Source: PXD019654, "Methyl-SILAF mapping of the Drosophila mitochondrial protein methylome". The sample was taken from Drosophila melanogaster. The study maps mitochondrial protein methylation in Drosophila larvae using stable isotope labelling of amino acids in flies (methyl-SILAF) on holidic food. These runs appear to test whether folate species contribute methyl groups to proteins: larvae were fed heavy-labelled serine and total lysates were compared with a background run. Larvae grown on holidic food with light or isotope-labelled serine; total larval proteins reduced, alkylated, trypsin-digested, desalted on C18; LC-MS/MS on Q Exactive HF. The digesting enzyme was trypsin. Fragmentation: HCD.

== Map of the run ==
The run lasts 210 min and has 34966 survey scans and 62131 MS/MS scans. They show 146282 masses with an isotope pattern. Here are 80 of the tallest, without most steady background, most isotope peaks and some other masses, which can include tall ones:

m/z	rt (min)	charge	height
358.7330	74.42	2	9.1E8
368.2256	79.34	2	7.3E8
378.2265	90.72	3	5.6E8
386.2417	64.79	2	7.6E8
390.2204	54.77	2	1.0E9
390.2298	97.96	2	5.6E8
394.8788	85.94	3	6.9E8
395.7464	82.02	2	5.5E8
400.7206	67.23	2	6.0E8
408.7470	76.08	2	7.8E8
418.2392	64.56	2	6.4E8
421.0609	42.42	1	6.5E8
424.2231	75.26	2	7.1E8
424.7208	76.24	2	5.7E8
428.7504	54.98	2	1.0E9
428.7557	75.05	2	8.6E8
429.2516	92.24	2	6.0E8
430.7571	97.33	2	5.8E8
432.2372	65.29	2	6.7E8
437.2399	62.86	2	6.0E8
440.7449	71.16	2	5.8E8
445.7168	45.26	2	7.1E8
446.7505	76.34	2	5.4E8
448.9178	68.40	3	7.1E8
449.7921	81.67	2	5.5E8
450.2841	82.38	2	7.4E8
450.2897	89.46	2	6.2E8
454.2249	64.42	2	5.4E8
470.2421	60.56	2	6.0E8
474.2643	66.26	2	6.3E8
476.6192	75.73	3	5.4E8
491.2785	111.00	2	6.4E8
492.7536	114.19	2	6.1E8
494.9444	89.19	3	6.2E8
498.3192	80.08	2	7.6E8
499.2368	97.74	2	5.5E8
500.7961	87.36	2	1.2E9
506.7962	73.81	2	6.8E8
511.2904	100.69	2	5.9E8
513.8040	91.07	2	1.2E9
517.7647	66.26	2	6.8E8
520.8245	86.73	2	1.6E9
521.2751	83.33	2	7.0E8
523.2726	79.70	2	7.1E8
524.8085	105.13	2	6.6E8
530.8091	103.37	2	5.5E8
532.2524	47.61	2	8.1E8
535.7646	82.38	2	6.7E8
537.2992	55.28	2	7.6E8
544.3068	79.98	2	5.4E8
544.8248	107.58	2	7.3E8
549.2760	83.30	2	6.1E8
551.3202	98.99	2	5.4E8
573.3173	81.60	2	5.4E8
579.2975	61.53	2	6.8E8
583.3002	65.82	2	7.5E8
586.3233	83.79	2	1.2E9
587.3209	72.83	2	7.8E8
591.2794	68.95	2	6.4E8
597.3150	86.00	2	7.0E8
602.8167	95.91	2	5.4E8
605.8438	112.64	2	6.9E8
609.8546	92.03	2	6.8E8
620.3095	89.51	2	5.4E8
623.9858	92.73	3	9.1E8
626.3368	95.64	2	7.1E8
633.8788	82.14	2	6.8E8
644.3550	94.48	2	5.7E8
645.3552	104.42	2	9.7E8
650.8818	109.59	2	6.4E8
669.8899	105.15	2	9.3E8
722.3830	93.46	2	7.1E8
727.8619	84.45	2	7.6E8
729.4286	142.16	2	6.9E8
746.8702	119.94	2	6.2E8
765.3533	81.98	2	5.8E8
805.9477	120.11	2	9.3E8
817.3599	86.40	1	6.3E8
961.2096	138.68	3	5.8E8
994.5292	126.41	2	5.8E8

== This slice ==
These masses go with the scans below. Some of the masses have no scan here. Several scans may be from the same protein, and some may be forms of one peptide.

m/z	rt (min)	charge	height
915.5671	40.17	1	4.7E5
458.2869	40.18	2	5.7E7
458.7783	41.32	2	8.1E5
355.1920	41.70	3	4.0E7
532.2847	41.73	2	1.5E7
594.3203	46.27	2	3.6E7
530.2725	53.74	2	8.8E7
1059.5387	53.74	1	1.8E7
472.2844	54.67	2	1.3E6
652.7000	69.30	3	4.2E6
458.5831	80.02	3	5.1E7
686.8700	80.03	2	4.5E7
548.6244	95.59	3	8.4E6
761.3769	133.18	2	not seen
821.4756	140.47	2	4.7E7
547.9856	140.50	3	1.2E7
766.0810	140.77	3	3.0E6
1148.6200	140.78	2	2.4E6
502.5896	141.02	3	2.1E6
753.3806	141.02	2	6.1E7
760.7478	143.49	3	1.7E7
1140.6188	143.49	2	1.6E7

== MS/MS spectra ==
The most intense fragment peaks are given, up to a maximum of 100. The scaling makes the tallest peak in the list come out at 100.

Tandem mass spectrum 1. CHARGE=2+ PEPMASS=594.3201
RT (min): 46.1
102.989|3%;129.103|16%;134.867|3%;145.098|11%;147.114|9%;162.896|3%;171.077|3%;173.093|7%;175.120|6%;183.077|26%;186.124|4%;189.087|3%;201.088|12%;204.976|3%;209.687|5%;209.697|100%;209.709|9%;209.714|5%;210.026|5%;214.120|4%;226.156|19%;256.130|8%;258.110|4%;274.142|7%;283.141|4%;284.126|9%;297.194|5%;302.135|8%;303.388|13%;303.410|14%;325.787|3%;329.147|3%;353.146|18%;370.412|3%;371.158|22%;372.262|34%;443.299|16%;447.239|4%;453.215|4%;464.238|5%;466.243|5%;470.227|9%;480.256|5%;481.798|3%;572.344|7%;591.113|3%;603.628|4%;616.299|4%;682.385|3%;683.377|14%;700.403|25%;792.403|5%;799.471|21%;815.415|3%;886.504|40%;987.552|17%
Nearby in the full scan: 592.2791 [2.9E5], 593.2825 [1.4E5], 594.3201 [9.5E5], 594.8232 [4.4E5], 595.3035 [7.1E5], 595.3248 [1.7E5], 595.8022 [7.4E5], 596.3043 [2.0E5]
Interpreted peaks:
  147.114 y1 +K
  372.262 y3 +PK
  443.299 y4 +A
  572.344 y5 +E
  700.403 y6 +Q
  799.471 y7 +V
  886.504 y8 +S
  987.552 y9 +T
  201.088 b2 +(ac)-SA
  302.135 b3 +T
  616.299 b6 +SVQ
  129.103 y1-18
  682.385 y6-18
  683.377 y6-17
  183.077 b2-18
  284.126 b3-18
  371.158 b4-18
  470.227 b5-18
  173.093 a2
  274.142 a3
  171.077 internal-TS-18
  189.087 internal-TS
  226.156 internal-PK
  258.110 internal-QE
  297.194 internal-APK
  329.147 internal-QEA
Best candidate: (ac)-SATSVQEAPKK
Match probability: 99%
Not ruled out: n/a
Source protein: Mitochondrial 2-oxoglutarate/malate carrier protein (Dmel\CG1907, Q9VAJ9)

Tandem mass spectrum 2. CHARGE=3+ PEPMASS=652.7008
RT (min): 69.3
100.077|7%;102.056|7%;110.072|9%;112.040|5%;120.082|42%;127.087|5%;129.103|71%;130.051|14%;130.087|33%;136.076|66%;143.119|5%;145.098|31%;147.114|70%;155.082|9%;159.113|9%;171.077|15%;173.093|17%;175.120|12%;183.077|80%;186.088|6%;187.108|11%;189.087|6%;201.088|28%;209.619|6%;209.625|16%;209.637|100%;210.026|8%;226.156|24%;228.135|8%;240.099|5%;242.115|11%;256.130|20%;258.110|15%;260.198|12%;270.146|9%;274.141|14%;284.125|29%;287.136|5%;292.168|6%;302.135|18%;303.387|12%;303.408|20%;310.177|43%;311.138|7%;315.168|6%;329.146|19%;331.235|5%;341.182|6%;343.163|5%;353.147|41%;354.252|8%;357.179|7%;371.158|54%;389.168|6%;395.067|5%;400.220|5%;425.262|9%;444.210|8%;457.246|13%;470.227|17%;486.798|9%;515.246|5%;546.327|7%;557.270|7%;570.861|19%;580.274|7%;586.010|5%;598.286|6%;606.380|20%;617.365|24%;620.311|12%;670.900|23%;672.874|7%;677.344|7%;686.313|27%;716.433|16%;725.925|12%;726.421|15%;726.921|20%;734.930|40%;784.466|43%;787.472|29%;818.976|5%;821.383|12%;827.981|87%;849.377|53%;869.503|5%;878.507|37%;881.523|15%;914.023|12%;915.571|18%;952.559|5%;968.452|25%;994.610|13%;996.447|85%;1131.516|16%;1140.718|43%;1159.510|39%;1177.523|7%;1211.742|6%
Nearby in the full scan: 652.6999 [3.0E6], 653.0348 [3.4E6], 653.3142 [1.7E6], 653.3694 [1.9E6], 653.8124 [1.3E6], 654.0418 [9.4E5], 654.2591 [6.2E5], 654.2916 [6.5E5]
Relative to scan 1, the neutral mass is about 768.45 Da heavier. Shared peaks include that scan's b2, b3 and y1. Shifted by that mass: that scan's y3 to 1140.718 (y11 here), y4 to 1211.742 (y12 here).
Interpreted peaks:
  147.114 y1 +K
  260.198 y2 +I
  331.235 y3 +A
  546.327 y5 +TN
  617.365 y6 +A
  716.433 y7 +V
  787.472 y8 +A
  915.571 y9 +K
  1140.718 y11 +PK
  570.861 y11^2
  1211.742 y12 +A
  606.380 y12^2
  670.900 y13^2 +E
  734.930 y14^2 +Q
  784.466 y15^2 +V
  827.981 y16^2 +S
  878.507 y17^2 +T
  586.010 y17^3
  914.023 y18^2 +A
  130.051 b1 +(ac)-S
  201.088 b2 +A
  302.135 b3 +T
  389.168 b4 +S
  129.103 y1-18
  130.087 y1-17
  725.925 y14-18^2
  726.421 y14-17^2
  818.976 y16-18^2
  869.503 y17-18^2
  183.077 b2-18
  284.125 b3-18
  371.158 b4-18
  470.227 b5-18
  598.286 b6-18
  102.056 a1
  173.093 a2
  274.141 a3
  159.113 internal-SV-28
  171.077 internal-TS-18
  186.088 internal-NA
  187.108 internal-SV
  189.087 internal-TS
  226.156 internal-PK
  228.135 internal-VQ
  240.099 internal-QE-18
  258.110 internal-QE
  287.136 internal-ATN
  311.138 internal-QEA-18
  315.168 internal-SVQ
  329.146 internal-QEA
  354.252 internal-PKK
  357.179 internal-VQE
  400.220 internal-TNAI
  444.210 internal-SVQE
  726.921 y14-17^2 iso1
Best candidate: (ac)-SATSVQEAPKKAVATNAIK
Match probability: 99%
Not ruled out: n/a
Source protein: Mitochondrial 2-oxoglutarate/malate carrier protein (Dmel\CG1907, Q9VAJ9)

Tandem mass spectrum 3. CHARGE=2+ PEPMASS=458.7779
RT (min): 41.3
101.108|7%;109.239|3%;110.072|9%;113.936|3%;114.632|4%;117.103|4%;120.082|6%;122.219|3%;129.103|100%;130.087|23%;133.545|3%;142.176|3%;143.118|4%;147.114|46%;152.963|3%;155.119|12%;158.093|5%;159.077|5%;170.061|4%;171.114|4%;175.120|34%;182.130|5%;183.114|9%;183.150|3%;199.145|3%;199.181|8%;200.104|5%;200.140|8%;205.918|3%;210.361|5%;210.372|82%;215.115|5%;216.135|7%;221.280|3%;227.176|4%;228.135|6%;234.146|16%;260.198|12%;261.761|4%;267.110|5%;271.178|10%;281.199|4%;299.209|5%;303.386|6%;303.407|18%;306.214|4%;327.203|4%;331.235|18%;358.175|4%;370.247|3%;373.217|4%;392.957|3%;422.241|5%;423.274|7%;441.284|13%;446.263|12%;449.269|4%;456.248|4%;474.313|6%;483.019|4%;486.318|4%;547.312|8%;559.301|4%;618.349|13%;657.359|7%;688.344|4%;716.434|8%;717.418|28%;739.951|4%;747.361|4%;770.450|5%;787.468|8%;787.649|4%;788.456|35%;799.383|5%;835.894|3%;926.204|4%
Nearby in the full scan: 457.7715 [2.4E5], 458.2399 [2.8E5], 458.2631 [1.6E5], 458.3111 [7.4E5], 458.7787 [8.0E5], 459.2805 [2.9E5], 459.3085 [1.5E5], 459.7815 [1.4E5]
Relative to scan 2, the neutral mass is about 1039.54 Da lighter. Recurring here: that scan's y1, y2 and y3.
Interpreted peaks:
  147.114 y1 +K
  260.198 y2 +I
  331.235 y3 +A
  446.263 y4 +N(deam)
  547.312 y5 +T
  618.349 y6 +A
  717.418 y7 +V
  788.456 y8 +A
  200.140 b2 +KA
  299.209 b3 +V
  370.247 b4 +A
  657.359 b7 +TN(deam)A
  770.450 b8 +I
  129.103 y1-18
  130.087 y1-17
  182.130 b2-18
  183.114 b2-17
  281.199 b3-18
  101.108 a1
Best candidate: KAVATN(deam)AIK
Match probability: 99%
Not ruled out: n/a
Source protein: Mitochondrial 2-oxoglutarate/malate carrier protein (Dmel\CG1907, Q9VAJ9)

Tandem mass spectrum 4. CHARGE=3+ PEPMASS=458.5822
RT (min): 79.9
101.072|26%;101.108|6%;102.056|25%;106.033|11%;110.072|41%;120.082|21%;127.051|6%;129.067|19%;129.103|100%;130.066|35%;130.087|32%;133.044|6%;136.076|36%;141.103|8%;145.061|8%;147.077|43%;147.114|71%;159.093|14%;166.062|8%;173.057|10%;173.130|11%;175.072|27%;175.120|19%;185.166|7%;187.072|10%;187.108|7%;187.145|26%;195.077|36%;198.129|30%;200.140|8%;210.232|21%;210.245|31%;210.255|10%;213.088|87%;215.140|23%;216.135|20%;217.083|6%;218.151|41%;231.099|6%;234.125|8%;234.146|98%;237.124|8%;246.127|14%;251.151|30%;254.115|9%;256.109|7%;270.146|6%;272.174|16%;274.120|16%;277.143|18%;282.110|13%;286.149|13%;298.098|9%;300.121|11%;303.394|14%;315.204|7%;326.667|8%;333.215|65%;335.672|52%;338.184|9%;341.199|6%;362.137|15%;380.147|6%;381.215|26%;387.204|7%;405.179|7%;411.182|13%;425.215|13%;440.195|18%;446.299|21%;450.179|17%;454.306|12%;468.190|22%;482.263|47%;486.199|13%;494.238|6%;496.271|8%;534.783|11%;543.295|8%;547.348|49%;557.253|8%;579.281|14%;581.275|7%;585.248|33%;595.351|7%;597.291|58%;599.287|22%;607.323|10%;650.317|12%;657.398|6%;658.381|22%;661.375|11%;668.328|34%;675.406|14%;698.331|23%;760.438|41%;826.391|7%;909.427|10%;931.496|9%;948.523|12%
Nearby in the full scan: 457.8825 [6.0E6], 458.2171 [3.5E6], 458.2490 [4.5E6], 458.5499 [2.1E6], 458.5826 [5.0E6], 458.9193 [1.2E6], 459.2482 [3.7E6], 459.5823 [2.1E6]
Interpreted peaks:
  147.114 y1 +K
  234.146 y2 +S
  333.215 y3 +V
  446.299 y4 +I
  547.348 y5 +T
  675.406 y6 +Q
  948.523 y8 +C(cam)I
  543.295 y9^2 +H
  175.072 b2 +SS
  425.215 b4 +LH
  585.248 b5 +C(cam)
  698.331 b6 +I
  826.391 b7 +Q
  129.103 y1-18
  130.087 y1-17
  216.135 y2-18
  315.204 y3-18
  215.140 y4-17^2
  657.398 y6-18
  658.381 y6-17
  931.496 y8-17
  534.783 y9-17^2
  270.146 b3-18
  909.427 b8-18
  147.077 a2
  557.253 a5
  338.184 internal-SLH
  411.182 internal-LHC(cam)
  101.072 imm Q
  101.108 imm K
  110.072 imm H
  133.044 imm C(cam)
Best candidate: SSLHC(cam)IQTIVSK as its M+1 isotope
Match probability: 99%
Not ruled out: n/a
Source protein: Mitochondrial 2-oxoglutarate/malate carrier protein (Dmel\CG1907, Q9VAJ9)

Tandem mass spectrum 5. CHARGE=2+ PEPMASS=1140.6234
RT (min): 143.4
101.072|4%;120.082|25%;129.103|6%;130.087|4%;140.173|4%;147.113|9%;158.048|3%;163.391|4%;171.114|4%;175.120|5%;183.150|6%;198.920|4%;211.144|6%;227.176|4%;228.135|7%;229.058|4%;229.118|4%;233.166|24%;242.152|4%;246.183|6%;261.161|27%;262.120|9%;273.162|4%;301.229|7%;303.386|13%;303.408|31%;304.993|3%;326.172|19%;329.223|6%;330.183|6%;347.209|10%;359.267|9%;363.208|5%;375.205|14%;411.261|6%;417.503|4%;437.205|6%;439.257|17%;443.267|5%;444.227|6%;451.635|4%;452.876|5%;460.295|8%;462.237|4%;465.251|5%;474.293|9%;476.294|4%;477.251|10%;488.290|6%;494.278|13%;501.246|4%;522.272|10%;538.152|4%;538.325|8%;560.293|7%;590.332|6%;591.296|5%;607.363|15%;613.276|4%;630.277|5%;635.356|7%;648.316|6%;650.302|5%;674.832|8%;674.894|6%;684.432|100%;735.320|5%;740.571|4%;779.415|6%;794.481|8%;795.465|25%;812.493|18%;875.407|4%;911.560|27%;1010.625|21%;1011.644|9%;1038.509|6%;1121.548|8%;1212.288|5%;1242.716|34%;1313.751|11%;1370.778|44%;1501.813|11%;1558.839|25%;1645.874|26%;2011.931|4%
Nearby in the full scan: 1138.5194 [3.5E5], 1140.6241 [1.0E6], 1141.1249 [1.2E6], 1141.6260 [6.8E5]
Interpreted peaks:
  147.113 y1 +K
  246.183 y2 +V
  359.267 y3 +L
  474.293 y4 +D
  684.432 y6 +PL
  812.493 y7 +Q
  911.560 y8 +V
  1010.625 y9 +V
  1242.716 y11 +TM
  1313.751 y12 +A
  1370.778 y13 +G
  1501.813 y14 +M
  1558.839 y15 +G
  1645.874 y16 +S
  261.161 b2 +FL
  465.251 b4 +FG
  522.272 b5 +G
  635.356 b6 +L
  779.415 b8 +SG
  1038.509 b11 +MGA
  129.103 y1-18
  130.087 y1-17
  794.481 y7-18
  795.465 y7-17
  1121.548 b12-18
  233.166 a2
  494.278 a5
  607.363 a6
  171.114 internal-GL
  183.150 internal-PL-28
  211.144 internal-PL
  228.135 internal-VQ
  229.118 internal-LD
  262.120 internal-FGG
  326.172 internal-PLD
  375.205 internal-LFGG
  439.257 internal-PLDL
  538.325 internal-PLDLV
  101.072 imm Q
  120.082 imm F
Best candidate: FLFGGLSGMGATMVVQPLDLVK
Match probability: 90%
Not ruled out: n/a
Source protein: Mitochondrial 2-oxoglutarate/malate carrier protein (Dmel\CG1907, Q9VAJ9)

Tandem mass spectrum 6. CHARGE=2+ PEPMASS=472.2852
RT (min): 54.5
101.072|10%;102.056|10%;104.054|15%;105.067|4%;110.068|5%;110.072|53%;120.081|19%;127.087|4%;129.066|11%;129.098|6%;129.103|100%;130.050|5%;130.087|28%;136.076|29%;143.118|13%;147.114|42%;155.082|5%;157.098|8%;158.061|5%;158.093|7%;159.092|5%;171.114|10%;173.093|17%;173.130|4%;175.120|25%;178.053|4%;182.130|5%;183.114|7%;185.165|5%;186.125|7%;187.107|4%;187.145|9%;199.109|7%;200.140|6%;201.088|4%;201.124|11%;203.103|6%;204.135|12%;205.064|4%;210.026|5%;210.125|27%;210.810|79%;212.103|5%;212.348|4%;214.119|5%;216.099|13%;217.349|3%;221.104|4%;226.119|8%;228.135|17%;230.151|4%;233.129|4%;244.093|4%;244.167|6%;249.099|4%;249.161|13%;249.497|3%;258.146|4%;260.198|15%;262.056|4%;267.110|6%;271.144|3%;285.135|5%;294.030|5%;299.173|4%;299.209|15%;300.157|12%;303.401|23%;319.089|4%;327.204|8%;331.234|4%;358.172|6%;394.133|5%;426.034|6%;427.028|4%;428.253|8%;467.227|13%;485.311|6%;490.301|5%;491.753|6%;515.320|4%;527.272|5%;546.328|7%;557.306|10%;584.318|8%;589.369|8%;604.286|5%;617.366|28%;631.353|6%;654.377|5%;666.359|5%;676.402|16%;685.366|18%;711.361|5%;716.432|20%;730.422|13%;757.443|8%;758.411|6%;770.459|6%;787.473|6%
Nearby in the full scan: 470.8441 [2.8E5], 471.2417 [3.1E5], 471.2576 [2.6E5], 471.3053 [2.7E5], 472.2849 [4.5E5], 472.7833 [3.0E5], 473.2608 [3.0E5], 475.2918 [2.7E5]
Against scan 3, this peptide measures about 27.01 Da heavier. Shared peaks include scan 3's y1, y2 and y3.
Interpreted peaks:
  147.114 y1 +K
  260.198 y2 +I
  331.234 y3 +A
  546.328 y5 +TN
  617.366 y6 +A
  716.432 y7 +V
  787.473 y8 +A
  157.098 b1 +(fo)-K
  228.135 b2 +A
  327.204 b3 +V
  130.087 y1-17
  428.253 y4-17
  210.125 b2-18
  666.359 b7-18
  129.103 a1
  200.140 a2
  299.209 a3
  299.173 internal-NAI
  358.172 internal-ATNA
Best candidate: (fo)-KAVATNAIK
Match probability: 85%
Not ruled out: n/a
Source protein: Mitochondrial 2-oxoglutarate/malate carrier protein (Dmel\CG1907, Q9VAJ9)

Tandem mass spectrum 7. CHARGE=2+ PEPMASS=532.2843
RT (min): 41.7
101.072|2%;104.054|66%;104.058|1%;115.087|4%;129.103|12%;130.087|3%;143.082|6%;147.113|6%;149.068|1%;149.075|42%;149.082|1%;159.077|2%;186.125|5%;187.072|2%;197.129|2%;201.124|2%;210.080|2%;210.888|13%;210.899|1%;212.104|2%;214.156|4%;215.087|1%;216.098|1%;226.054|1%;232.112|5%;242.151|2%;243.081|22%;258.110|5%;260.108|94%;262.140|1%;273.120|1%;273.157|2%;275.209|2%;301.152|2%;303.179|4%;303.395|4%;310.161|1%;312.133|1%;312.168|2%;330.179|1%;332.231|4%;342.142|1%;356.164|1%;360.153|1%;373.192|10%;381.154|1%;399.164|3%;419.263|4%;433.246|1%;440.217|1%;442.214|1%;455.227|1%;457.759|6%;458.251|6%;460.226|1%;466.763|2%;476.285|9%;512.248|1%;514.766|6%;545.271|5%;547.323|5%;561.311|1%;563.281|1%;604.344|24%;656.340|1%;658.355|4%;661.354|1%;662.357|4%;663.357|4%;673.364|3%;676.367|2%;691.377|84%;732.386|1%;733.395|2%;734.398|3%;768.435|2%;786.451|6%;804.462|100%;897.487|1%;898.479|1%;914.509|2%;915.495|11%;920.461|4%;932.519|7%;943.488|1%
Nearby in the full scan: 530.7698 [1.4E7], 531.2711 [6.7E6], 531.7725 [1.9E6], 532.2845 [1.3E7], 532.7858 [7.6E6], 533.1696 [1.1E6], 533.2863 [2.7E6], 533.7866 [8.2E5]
Interpreted peaks:
  147.113 y1 +K
  275.209 y2 +K
  332.231 y3 +G
  419.263 y4 +S
  476.285 y5 +G
  547.323 y6 +A
  604.344 y7 +G
  691.377 y8 +S
  804.462 y9 +I
  932.519 y10 +Q
  466.763 y10^2
  260.108 b2 +MQ
  373.192 b3 +I
  460.226 b4 +S
  129.103 y1-18
  130.087 y1-17
  673.364 y8-18
  786.451 y9-18
  914.509 y10-18
  915.495 y10-17
  457.759 y10-18^2
  458.251 y10-17^2
  243.081 b2-17
  356.164 b3-17
  442.214 b4-18
  232.112 a2
  186.125 internal-GK
  201.124 internal-IS
  214.156 internal-QI-28
  216.098 internal-SGA
  242.151 internal-QI
  273.120 internal-SGAG
  273.157 internal-SGK
  330.179 internal-GSGK
  101.072 imm Q
  104.054 imm M
Best candidate: MQISGAGSGKK
Match probability: 99%
Not ruled out: n/a
Source protein: Mitochondrial 2-oxoglutarate/malate carrier protein (Dmel\CG1907, Q9VAJ9)

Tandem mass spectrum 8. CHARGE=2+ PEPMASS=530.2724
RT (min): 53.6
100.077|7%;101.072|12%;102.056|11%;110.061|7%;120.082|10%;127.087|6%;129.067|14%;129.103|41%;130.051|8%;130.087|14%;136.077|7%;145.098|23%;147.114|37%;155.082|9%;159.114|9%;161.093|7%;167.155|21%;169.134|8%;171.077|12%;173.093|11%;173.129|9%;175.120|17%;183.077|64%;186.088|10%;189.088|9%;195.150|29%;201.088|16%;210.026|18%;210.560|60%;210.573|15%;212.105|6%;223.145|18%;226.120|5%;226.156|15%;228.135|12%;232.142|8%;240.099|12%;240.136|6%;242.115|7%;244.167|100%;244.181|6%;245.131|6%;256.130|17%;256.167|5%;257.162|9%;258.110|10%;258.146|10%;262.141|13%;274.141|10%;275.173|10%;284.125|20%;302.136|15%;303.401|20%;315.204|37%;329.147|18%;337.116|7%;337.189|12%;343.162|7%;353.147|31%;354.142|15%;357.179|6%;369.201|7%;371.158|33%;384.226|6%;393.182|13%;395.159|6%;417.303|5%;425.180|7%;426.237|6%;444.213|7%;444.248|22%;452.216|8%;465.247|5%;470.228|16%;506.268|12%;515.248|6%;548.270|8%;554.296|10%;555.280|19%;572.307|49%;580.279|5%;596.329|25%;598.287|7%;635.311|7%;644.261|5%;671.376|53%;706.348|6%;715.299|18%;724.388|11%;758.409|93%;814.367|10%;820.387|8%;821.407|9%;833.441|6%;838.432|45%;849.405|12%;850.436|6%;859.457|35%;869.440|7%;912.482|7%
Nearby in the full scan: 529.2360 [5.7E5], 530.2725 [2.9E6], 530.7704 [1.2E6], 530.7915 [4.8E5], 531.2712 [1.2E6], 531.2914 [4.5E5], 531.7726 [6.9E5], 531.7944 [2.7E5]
Relative to scan 1, the neutral mass is about 128.10 Da lighter. The peaks in common include scan 1's b2, b3 and y1. Moved by the same mass: that scan's y3 to 244.167 (y2 here), y4 to 315.204 (y3 here), y5 to 444.248 (y4 here), y6 to 572.307 (y5 here), y7 to 671.376 (y6 here).
Interpreted peaks:
  147.114 y1 +K
  244.167 y2 +P
  315.204 y3 +A
  444.248 y4 +E
  572.307 y5 +Q
  671.376 y6 +V
  758.409 y7 +S
  859.457 y8 +T
  130.051 b1 +(ac)-S
  201.088 b2 +A
  302.136 b3 +T
  129.103 y1-18
  130.087 y1-17
  226.156 y2-18
  426.237 y4-18
  554.296 y5-18
  555.280 y5-17
  912.482 y9-18
  183.077 b2-18
  284.125 b3-18
  371.158 b4-18
  470.228 b5-18
  598.287 b6-18
  102.056 a1
  173.093 a2
  274.141 a3
  161.093 internal-TS-28
  171.077 internal-TS-18
  189.088 internal-TS
  228.135 internal-VQ
  240.099 internal-QE-18
  258.110 internal-QE
  329.147 internal-QEA
  357.179 internal-VQE
  444.213 internal-SVQE
  101.072 imm Q
Best candidate: (ac)-SATSVQEAPK
Match probability: 99%
Not ruled out: n/a
Source protein: Mitochondrial 2-oxoglutarate/malate carrier protein (Dmel\CG1907, Q9VAJ9)

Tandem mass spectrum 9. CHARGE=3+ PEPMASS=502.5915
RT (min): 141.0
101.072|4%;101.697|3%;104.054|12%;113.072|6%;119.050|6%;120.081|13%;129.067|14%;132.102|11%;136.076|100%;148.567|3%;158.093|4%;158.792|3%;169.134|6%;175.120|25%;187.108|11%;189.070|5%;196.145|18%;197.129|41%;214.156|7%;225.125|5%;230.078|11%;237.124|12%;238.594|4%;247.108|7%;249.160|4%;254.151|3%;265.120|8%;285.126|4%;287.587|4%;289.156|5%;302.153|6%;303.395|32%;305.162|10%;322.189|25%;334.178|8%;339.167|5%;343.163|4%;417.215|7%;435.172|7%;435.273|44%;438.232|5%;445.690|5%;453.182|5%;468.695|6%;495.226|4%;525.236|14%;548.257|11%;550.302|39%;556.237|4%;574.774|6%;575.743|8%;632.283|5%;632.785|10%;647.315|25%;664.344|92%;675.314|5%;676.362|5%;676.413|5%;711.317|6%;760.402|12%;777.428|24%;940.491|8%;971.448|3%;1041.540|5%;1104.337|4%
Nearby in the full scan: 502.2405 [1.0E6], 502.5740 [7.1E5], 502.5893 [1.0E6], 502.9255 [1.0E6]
Interpreted peaks:
  175.120 y1 +R
  322.189 y2 +F
  435.273 y3 +L
  550.302 y4 +D
  664.344 y5 +N
  777.428 y6 +L
  940.491 y7 +Y
  1041.540 y8 +T
  302.153 b3 +LGM
  158.093 y1-17
  305.162 y2-17
  647.315 y5-17
  760.402 y6-17
  548.257 b5-18
  711.317 b6-18
  189.070 internal-GM
  230.078 internal-ND
  237.124 internal-YT-28
  247.108 internal-YT-18
  265.120 internal-YT
  343.163 internal-LND
  453.182 internal-GMYT
  104.054 imm M
  120.081 imm F
  136.076 imm Y
Best candidate: LGMYTYLNDLFR
Match probability: 99%
Not ruled out: n/a
Source protein: Mitochondrial 2-oxoglutarate/malate carrier protein (Dmel\CG1907, Q9VAJ9)

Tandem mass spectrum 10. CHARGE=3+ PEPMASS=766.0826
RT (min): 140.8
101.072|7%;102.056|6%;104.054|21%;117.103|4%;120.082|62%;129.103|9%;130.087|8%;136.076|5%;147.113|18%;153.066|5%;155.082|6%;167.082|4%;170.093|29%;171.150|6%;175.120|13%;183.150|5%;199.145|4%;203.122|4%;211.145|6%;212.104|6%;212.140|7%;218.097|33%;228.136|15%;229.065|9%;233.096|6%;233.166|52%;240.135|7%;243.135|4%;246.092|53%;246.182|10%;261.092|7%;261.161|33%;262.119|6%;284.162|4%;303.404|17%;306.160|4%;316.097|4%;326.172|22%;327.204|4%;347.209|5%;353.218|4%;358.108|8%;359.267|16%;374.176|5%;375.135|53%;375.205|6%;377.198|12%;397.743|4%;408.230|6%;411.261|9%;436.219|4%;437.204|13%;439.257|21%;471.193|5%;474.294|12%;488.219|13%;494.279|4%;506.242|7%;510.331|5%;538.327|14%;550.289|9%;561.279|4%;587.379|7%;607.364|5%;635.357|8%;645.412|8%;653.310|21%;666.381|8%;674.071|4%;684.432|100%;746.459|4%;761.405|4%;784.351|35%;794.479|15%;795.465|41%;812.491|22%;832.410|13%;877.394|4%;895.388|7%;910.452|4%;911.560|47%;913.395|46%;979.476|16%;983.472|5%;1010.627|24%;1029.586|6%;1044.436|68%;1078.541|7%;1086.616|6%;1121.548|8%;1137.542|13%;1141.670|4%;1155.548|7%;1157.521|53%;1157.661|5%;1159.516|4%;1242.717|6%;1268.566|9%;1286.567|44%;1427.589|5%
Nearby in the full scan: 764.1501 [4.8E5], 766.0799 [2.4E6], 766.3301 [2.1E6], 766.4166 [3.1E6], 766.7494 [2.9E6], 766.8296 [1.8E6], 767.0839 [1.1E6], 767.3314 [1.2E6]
Against scan 5, this peptide measures about 15.99 Da heavier. Shared peaks include scan 5's y2, y3, y4, y6, y7, y8, y9 and y11.
Interpreted peaks:
  147.113 y1 +K
  246.182 y2 +V
  359.267 y3 +L
  474.294 y4 +D
  587.379 y5 +L
  684.432 y6 +P
  812.491 y7 +Q
  911.560 y8 +V
  1010.627 y9 +V
  1141.670 y10 +M
  1242.717 y11 +T
  261.161 b2 +FL
  408.230 b3 +F
  635.357 b6 +GGL
  983.472 b10
  1155.548 b12 +AT
  129.103 y1-18
  130.087 y1-17
  794.479 y7-18
  795.465 y7-17
  397.743 y7-18^2
  761.405 b8-18
  1137.542 b12-18
  233.166 a2
  607.364 a6
  171.150 internal-VV-28
  183.150 internal-PL-28
  199.145 internal-VV
  211.145 internal-PL
  228.136 internal-VQ
  233.096 internal-TM
  262.119 internal-FGG
  326.172 internal-PLD
  327.204 internal-VVQ
  375.205 internal-LFGG
  439.257 internal-PLDL
  538.327 internal-PLDLV
  101.072 imm Q
  104.054 imm M
  120.082 imm F
Best candidate: FLFGGLSGM(ox)GATMVVQPLDLVK
Match probability: 90%
Not ruled out: n/a
Source protein: Mitochondrial 2-oxoglutarate/malate carrier protein (Dmel\CG1907, Q9VAJ9)
Looks chimeric with: NMELMEMFEAMR (2+, m/z 766.33): y1 175.120, b2 246.092, y2 306.160, b3 375.135, y3 377.198, b4 488.219, y4 506.242, y5 653.310, y6 784.351, y7 913.395, y8 1044.436, y9 1157.521, y10 1286.567

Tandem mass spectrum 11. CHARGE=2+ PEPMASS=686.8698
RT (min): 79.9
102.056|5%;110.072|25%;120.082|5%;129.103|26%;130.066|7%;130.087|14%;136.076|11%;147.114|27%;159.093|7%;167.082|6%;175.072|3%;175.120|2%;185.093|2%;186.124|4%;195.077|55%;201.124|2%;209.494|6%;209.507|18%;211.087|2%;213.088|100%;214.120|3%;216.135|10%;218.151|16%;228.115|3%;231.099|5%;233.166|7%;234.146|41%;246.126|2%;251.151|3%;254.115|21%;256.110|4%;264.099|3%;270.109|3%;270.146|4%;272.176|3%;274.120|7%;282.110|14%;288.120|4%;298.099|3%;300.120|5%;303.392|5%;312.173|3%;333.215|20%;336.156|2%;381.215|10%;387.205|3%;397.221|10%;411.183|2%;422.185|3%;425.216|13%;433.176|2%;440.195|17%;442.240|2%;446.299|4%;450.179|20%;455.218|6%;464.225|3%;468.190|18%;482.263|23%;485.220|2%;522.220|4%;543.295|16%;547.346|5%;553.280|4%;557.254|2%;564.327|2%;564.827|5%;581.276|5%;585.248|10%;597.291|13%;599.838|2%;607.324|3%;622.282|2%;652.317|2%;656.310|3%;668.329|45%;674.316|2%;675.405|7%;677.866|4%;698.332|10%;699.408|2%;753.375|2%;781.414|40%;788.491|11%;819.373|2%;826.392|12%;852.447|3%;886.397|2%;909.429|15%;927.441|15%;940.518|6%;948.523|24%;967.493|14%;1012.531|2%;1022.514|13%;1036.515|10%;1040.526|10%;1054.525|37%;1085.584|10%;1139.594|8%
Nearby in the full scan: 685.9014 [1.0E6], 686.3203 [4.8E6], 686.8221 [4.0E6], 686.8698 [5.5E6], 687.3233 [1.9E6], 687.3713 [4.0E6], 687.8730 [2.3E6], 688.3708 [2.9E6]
Interpreted peaks:
  147.114 y1 +K
  234.146 y2 +S
  333.215 y3 +V
  446.299 y4 +I
  547.346 y5 +T
  675.405 y6 +Q
  788.491 y7 +I
  948.523 y8 +C(cam)
  1085.584 y9 +H
  543.295 y9^2
  599.838 y10^2 +L
  175.072 b2 +SS
  425.216 b4 +LH
  585.248 b5 +C(cam)
  698.332 b6 +I
  826.392 b7 +Q
  927.441 b8 +T
  464.225 b8^2
  1040.526 b9 +I
  1139.594 b10 +V
  129.103 y1-18
  130.087 y1-17
  216.135 y2-18
  270.146 b3-18
  909.429 b8-18
  455.218 b8-18^2
  1022.514 b9-18
  397.221 a4
  557.254 a5
  1012.531 a9
  677.866 precursor-18^2
  411.183 internal-LHC(cam)
  110.072 imm H
Best candidate: SSLHC(cam)IQTIVSK
Match probability: 99%
Not ruled out: n/a
Source protein: Mitochondrial 2-oxoglutarate/malate carrier protein (Dmel\CG1907, Q9VAJ9)

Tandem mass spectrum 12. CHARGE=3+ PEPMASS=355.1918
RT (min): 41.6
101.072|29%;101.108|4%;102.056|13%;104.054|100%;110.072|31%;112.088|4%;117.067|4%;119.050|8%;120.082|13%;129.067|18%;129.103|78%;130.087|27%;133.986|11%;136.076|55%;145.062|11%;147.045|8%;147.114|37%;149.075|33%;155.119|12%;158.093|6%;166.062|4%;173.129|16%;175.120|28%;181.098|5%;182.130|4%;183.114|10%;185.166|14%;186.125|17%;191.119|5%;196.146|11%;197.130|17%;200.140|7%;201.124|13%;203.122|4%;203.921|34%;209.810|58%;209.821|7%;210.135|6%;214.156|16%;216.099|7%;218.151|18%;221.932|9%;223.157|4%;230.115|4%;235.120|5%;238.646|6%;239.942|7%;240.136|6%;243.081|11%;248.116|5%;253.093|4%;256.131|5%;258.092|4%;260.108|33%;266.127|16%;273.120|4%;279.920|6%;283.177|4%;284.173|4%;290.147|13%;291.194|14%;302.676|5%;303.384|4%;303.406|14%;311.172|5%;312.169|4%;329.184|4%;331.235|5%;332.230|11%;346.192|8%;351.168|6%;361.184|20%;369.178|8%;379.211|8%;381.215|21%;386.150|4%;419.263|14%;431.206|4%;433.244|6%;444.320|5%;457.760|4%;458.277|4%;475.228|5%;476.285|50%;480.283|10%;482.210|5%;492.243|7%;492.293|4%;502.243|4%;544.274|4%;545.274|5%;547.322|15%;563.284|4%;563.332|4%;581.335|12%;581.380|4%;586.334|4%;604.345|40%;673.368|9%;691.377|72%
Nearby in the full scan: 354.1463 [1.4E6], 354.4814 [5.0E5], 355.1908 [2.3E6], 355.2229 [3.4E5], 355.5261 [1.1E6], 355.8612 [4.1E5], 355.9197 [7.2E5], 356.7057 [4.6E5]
The same neutral mass as scan 7, at another charge and at about the same time. Shared peaks include scan 7's b2, y1, y3, y4, y5, y6, y7 and y8.
Interpreted peaks:
  147.114 y1 +K
  332.230 y3 +GK
  419.263 y4 +S
  210.135 y4^2
  476.285 y5 +G
  238.646 y5^2
  547.322 y6 +A
  604.345 y7 +G
  302.676 y7^2
  691.377 y8 +S
  346.192 y8^2
  260.108 b2 +MQ
  129.103 y1-18
  130.087 y1-17
  458.277 y5-18
  586.334 y7-18
  673.368 y8-18
  457.760 y10-18^2
  243.081 b2-17
  216.099 internal-SGA
  273.120 internal-SGAG
  311.172 internal-QIS-18
  329.184 internal-QIS
  101.072 imm Q
  101.108 imm K
  104.054 imm M
Best candidate: MQISGAGSGKK
Match probability: 99%
Not ruled out: n/a
Source protein: Mitochondrial 2-oxoglutarate/malate carrier protein (Dmel\CG1907, Q9VAJ9)

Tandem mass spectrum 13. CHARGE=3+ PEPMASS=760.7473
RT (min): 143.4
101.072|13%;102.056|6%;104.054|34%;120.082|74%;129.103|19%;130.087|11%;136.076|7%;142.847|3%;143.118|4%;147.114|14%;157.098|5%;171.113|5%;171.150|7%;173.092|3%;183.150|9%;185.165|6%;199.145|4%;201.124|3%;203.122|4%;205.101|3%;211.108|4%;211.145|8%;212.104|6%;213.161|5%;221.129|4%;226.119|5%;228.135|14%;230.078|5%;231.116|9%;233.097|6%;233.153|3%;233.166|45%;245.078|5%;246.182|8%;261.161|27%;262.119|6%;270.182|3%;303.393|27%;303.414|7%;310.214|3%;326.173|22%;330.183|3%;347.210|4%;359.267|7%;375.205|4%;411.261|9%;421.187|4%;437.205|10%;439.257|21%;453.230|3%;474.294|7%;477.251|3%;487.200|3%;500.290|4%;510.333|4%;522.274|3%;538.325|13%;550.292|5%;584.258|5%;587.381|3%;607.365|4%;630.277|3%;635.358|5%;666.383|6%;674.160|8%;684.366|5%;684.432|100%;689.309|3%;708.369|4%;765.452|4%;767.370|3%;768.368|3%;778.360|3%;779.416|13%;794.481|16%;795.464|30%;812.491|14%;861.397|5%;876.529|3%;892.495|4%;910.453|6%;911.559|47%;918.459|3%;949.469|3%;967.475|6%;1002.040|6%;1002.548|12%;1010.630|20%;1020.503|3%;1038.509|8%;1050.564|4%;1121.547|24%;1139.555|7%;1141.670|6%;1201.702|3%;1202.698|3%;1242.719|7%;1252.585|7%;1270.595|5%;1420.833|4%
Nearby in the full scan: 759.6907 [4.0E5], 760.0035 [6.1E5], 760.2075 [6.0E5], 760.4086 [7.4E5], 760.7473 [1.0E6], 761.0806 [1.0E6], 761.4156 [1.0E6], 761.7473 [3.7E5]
Same neutral mass as scan 5, in a different charge state and at about the same time. Shared peaks include scan 5's y2, y3, y4, y6, y7, y8, y9 and y11.
Interpreted peaks:
  147.114 y1 +K
  246.182 y2 +V
  359.267 y3 +L
  474.294 y4 +D
  587.381 y5 +L
  684.432 y6 +P
  812.491 y7 +Q
  911.559 y8 +V
  1010.630 y9 +V
  1141.670 y10 +M
  1242.719 y11 +T
  261.161 b2 +FL
  522.274 b5 +FGG
  635.358 b6 +L
  779.416 b8 +SG
  910.453 b9 +M
  967.475 b10 +G
  1038.509 b11 +A
  1139.555 b12 +T
  1270.595 b13 +M
  129.103 y1-18
  130.087 y1-17
  794.481 y7-18
  795.464 y7-17
  949.469 b10-18
  1020.503 b11-18
  1121.547 b12-18
  1252.585 b13-18
  233.166 a2
  607.365 a6
  143.118 internal-GL-28
  171.113 internal-GL
  171.150 internal-VV-28
  173.092 internal-AT
  183.150 internal-PL-28
  185.165 internal-LV-28
  199.145 internal-VV
  201.124 internal-LS
  203.122 internal-MV-28
  205.101 internal-TM-28
  211.145 internal-PL
  213.161 internal-LV
  226.119 internal-QP
  228.135 internal-VQ
  231.116 internal-MV
  233.097 internal-TM
  262.119 internal-FGG
  326.173 internal-PLD
  330.183 internal-MVV
  375.205 internal-LFGG
  439.257 internal-PLDL
  538.325 internal-PLDLV
  101.072 imm Q
  104.054 imm M
  120.082 imm F
Best candidate: FLFGGLSGMGATMVVQPLDLVK
Match probability: 99%
Not ruled out: n/a
Source protein: Mitochondrial 2-oxoglutarate/malate carrier protein (Dmel\CG1907, Q9VAJ9)

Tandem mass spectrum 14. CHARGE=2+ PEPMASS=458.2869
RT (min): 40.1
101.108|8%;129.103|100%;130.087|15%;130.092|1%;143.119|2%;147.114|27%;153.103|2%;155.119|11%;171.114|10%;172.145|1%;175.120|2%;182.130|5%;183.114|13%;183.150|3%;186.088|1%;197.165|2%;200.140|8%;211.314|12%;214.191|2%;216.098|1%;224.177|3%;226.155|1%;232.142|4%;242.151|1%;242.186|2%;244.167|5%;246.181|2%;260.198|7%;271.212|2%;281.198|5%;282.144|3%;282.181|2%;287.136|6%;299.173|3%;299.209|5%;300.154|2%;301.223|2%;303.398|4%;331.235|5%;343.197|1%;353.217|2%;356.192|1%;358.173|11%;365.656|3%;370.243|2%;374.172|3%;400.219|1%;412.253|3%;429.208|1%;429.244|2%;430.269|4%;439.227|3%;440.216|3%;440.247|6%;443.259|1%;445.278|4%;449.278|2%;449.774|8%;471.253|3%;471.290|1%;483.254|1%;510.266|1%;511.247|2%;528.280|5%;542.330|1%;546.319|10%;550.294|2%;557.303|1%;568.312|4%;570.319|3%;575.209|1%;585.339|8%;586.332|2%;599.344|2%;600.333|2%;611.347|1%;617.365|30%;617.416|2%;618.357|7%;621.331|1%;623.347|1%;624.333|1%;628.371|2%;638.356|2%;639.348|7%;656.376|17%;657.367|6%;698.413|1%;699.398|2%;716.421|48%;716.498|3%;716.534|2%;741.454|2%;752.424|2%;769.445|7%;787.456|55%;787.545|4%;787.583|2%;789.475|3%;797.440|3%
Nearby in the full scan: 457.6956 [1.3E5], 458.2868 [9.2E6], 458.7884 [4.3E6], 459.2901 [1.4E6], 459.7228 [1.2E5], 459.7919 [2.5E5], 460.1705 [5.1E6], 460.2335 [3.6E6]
Against scan 3, this peptide measures about 0.98 Da lighter. The peaks in common include that scan's b2, b3, b4, y1, y2 and y3. Moved by the same mass: scan 3's b7 to 656.376, y4 to 445.278, y6 to 617.365.
Interpreted peaks:
  147.114 y1 +K
  260.198 y2 +I
  331.235 y3 +A
  445.278 y4 +N
  617.365 y6 +AT
  200.140 b2 +KA
  299.209 b3 +V
  370.243 b4 +A
  471.290 b5 +T
  585.339 b6 +N
  656.376 b7 +A
  129.103 y1-18
  130.087 y1-17
  242.186 y2-18
  600.333 y6-17
  182.130 b2-18
  183.114 b2-17
  281.198 b3-18
  282.181 b3-17
  353.217 b4-17
  568.312 b6-17
  639.348 b7-17
  101.108 a1
  172.145 a2
  271.212 a3
  449.278 precursor-18^2
  449.774 precursor-17^2
  143.119 internal-AV-28
  171.114 internal-AV
  186.088 internal-NA
  216.098 internal-TN
  242.151 internal-AVA
  287.136 internal-ATN
  299.173 internal-NAI
  343.197 internal-AVAT
  358.173 internal-ATNA
  400.219 internal-TNAI
Best candidate: KAVATNAIK
Match probability: 99%
Not ruled out: n/a
Source protein: Mitochondrial 2-oxoglutarate/malate carrier protein (Dmel\CG1907, Q9VAJ9)

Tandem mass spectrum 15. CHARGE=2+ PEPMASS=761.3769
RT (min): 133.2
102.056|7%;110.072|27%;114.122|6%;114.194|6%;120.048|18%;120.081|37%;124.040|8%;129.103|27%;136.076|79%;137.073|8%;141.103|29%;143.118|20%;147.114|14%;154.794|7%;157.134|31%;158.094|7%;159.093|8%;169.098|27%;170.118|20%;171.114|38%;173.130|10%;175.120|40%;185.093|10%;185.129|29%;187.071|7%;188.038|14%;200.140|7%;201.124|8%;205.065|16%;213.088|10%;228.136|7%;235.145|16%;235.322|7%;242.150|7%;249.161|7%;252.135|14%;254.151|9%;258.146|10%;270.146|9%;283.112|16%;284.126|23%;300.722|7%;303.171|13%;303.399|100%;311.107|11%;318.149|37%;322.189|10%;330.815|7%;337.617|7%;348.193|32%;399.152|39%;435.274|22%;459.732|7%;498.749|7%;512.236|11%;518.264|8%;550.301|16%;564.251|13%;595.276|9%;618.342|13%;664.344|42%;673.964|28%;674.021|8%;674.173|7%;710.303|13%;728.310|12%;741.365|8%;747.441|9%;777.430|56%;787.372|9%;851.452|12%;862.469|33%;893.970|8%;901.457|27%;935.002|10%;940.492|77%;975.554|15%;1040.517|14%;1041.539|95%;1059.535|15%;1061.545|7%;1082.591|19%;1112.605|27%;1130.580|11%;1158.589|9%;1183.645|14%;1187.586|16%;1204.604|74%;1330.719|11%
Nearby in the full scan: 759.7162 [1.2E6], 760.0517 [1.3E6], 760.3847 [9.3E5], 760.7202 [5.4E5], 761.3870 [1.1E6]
Compared with scan 9, this peptide measures about 15.99 Da heavier. The peaks in common include that scan's y1, y2, y3, y4, y5, y6, y7 and y8. Moved by the same mass: that scan's b3 to 318.149.
Interpreted peaks:
  175.120 y1 +R
  322.189 y2 +F
  435.274 y3 +L
  550.301 y4 +D
  664.344 y5 +N
  777.430 y6 +L
  940.492 y7 +Y
  1041.539 y8 +T
  1204.604 y9 +Y
  171.114 b2 +LG
  318.149 b3 +M(ox)
  158.094 y1-17
  1187.586 y9-17
  254.151 b3-64
  518.264 b5-64
  564.251 b5-18
  143.118 a2
  120.081 imm F
  136.076 imm Y
Best candidate: LGM(ox)YTYLNDLFR
Match probability: 99%
Not ruled out: n/a
Source protein: Mitochondrial 2-oxoglutarate/malate carrier protein (Dmel\CG1907, Q9VAJ9)

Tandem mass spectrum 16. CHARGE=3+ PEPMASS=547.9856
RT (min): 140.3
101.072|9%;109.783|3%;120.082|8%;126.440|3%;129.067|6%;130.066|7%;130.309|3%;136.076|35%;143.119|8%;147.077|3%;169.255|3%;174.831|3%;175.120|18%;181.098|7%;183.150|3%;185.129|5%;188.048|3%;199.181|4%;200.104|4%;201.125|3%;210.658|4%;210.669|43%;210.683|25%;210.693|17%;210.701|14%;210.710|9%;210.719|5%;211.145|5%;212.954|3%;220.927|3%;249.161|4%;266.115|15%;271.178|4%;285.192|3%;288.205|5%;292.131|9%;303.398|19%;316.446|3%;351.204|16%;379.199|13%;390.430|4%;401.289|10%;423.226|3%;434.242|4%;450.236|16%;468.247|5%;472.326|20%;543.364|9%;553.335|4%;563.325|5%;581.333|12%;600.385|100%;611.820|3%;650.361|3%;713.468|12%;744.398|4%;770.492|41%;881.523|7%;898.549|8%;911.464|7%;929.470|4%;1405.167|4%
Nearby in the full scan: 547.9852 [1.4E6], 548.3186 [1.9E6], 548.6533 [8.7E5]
Interpreted peaks:
  175.120 y1 +R
  288.205 y2 +L
  401.289 y3 +L
  472.326 y4 +A
  543.364 y5 +A
  600.385 y6 +G
  713.468 y7 +I
  770.492 y8 +G
  898.549 y9 +Q
  468.247 b5
  581.333 b6 +L
  744.398 b7 +Y
  929.470 b9 +QG
  271.178 y2-17
  881.523 y9-17
  266.115 b3-18
  379.199 b4-18
  450.236 b5-18
  563.325 b6-18
  911.464 b9-18
  553.335 a6
  129.067 internal-GA
  183.150 internal-PL-28
  185.129 internal-LA
  200.104 internal-GAA
  211.145 internal-PL
  292.131 internal-YQ
  101.072 imm Q
  136.076 imm Y
Best candidate: EGPLALYQGIGAALLR
Match probability: 99%
Not ruled out: n/a
Source protein: Mitochondrial 2-oxoglutarate/malate carrier protein (Dmel\CG1907, Q9VAJ9)

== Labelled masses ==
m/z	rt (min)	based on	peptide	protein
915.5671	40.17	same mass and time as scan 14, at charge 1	KAVATNAIK	Mitochondrial 2-oxoglutarate/malate carrier protein (Q9VAJ9)
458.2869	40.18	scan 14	KAVATNAIK	Mitochondrial 2-oxoglutarate/malate carrier protein (Q9VAJ9)
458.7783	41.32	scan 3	KAVATN(deam)AIK	Mitochondrial 2-oxoglutarate/malate carrier protein (Q9VAJ9)
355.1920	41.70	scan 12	MQISGAGSGKK	Mitochondrial 2-oxoglutarate/malate carrier protein (Q9VAJ9)
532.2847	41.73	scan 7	MQISGAGSGKK	Mitochondrial 2-oxoglutarate/malate carrier protein (Q9VAJ9)
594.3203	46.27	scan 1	(ac)-SATSVQEAPKK	Mitochondrial 2-oxoglutarate/malate carrier protein (Q9VAJ9)
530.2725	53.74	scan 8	(ac)-SATSVQEAPK	Mitochondrial 2-oxoglutarate/malate carrier protein (Q9VAJ9)
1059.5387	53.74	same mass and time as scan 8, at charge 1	(ac)-SATSVQEAPK	Mitochondrial 2-oxoglutarate/malate carrier protein (Q9VAJ9)
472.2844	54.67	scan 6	(fo)-KAVATNAIK	Mitochondrial 2-oxoglutarate/malate carrier protein (Q9VAJ9)
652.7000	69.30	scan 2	(ac)-SATSVQEAPKKAVATNAIK	Mitochondrial 2-oxoglutarate/malate carrier protein (Q9VAJ9)
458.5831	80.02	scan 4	SSLHC(cam)IQTIVSK as its M+1 isotope	Mitochondrial 2-oxoglutarate/malate carrier protein (Q9VAJ9)
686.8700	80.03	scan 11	SSLHC(cam)IQTIVSK	Mitochondrial 2-oxoglutarate/malate carrier protein (Q9VAJ9)
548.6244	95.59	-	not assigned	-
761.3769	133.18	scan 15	LGM(ox)YTYLNDLFR	Mitochondrial 2-oxoglutarate/malate carrier protein (Q9VAJ9)
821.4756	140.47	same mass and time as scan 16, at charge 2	EGPLALYQGIGAALLR	Mitochondrial 2-oxoglutarate/malate carrier protein (Q9VAJ9)
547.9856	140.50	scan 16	EGPLALYQGIGAALLR	Mitochondrial 2-oxoglutarate/malate carrier protein (Q9VAJ9)
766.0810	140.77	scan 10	FLFGGLSGM(ox)GATMVVQPLDLVK	Mitochondrial 2-oxoglutarate/malate carrier protein (Q9VAJ9)
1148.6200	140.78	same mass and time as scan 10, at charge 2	FLFGGLSGM(ox)GATMVVQPLDLVK	Mitochondrial 2-oxoglutarate/malate carrier protein (Q9VAJ9)
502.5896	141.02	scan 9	LGMYTYLNDLFR	Mitochondrial 2-oxoglutarate/malate carrier protein (Q9VAJ9)
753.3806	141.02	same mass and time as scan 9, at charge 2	LGMYTYLNDLFR	Mitochondrial 2-oxoglutarate/malate carrier protein (Q9VAJ9)
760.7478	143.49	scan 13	FLFGGLSGMGATMVVQPLDLVK	Mitochondrial 2-oxoglutarate/malate carrier protein (Q9VAJ9)
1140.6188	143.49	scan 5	FLFGGLSGMGATMVVQPLDLVK	Mitochondrial 2-oxoglutarate/malate carrier protein (Q9VAJ9)

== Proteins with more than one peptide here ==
- Scans 1, 2, 3, 4, 5, 6, 7, 8, 9, 10, 11, 12, 13, 14, 15 and 16: 9 peptides of Mitochondrial 2-oxoglutarate/malate carrier protein (Dmel\CG1907, Q9VAJ9). These scans cover residues 2-42, 45-55, 59-86 and 95-106 of its 317 residues.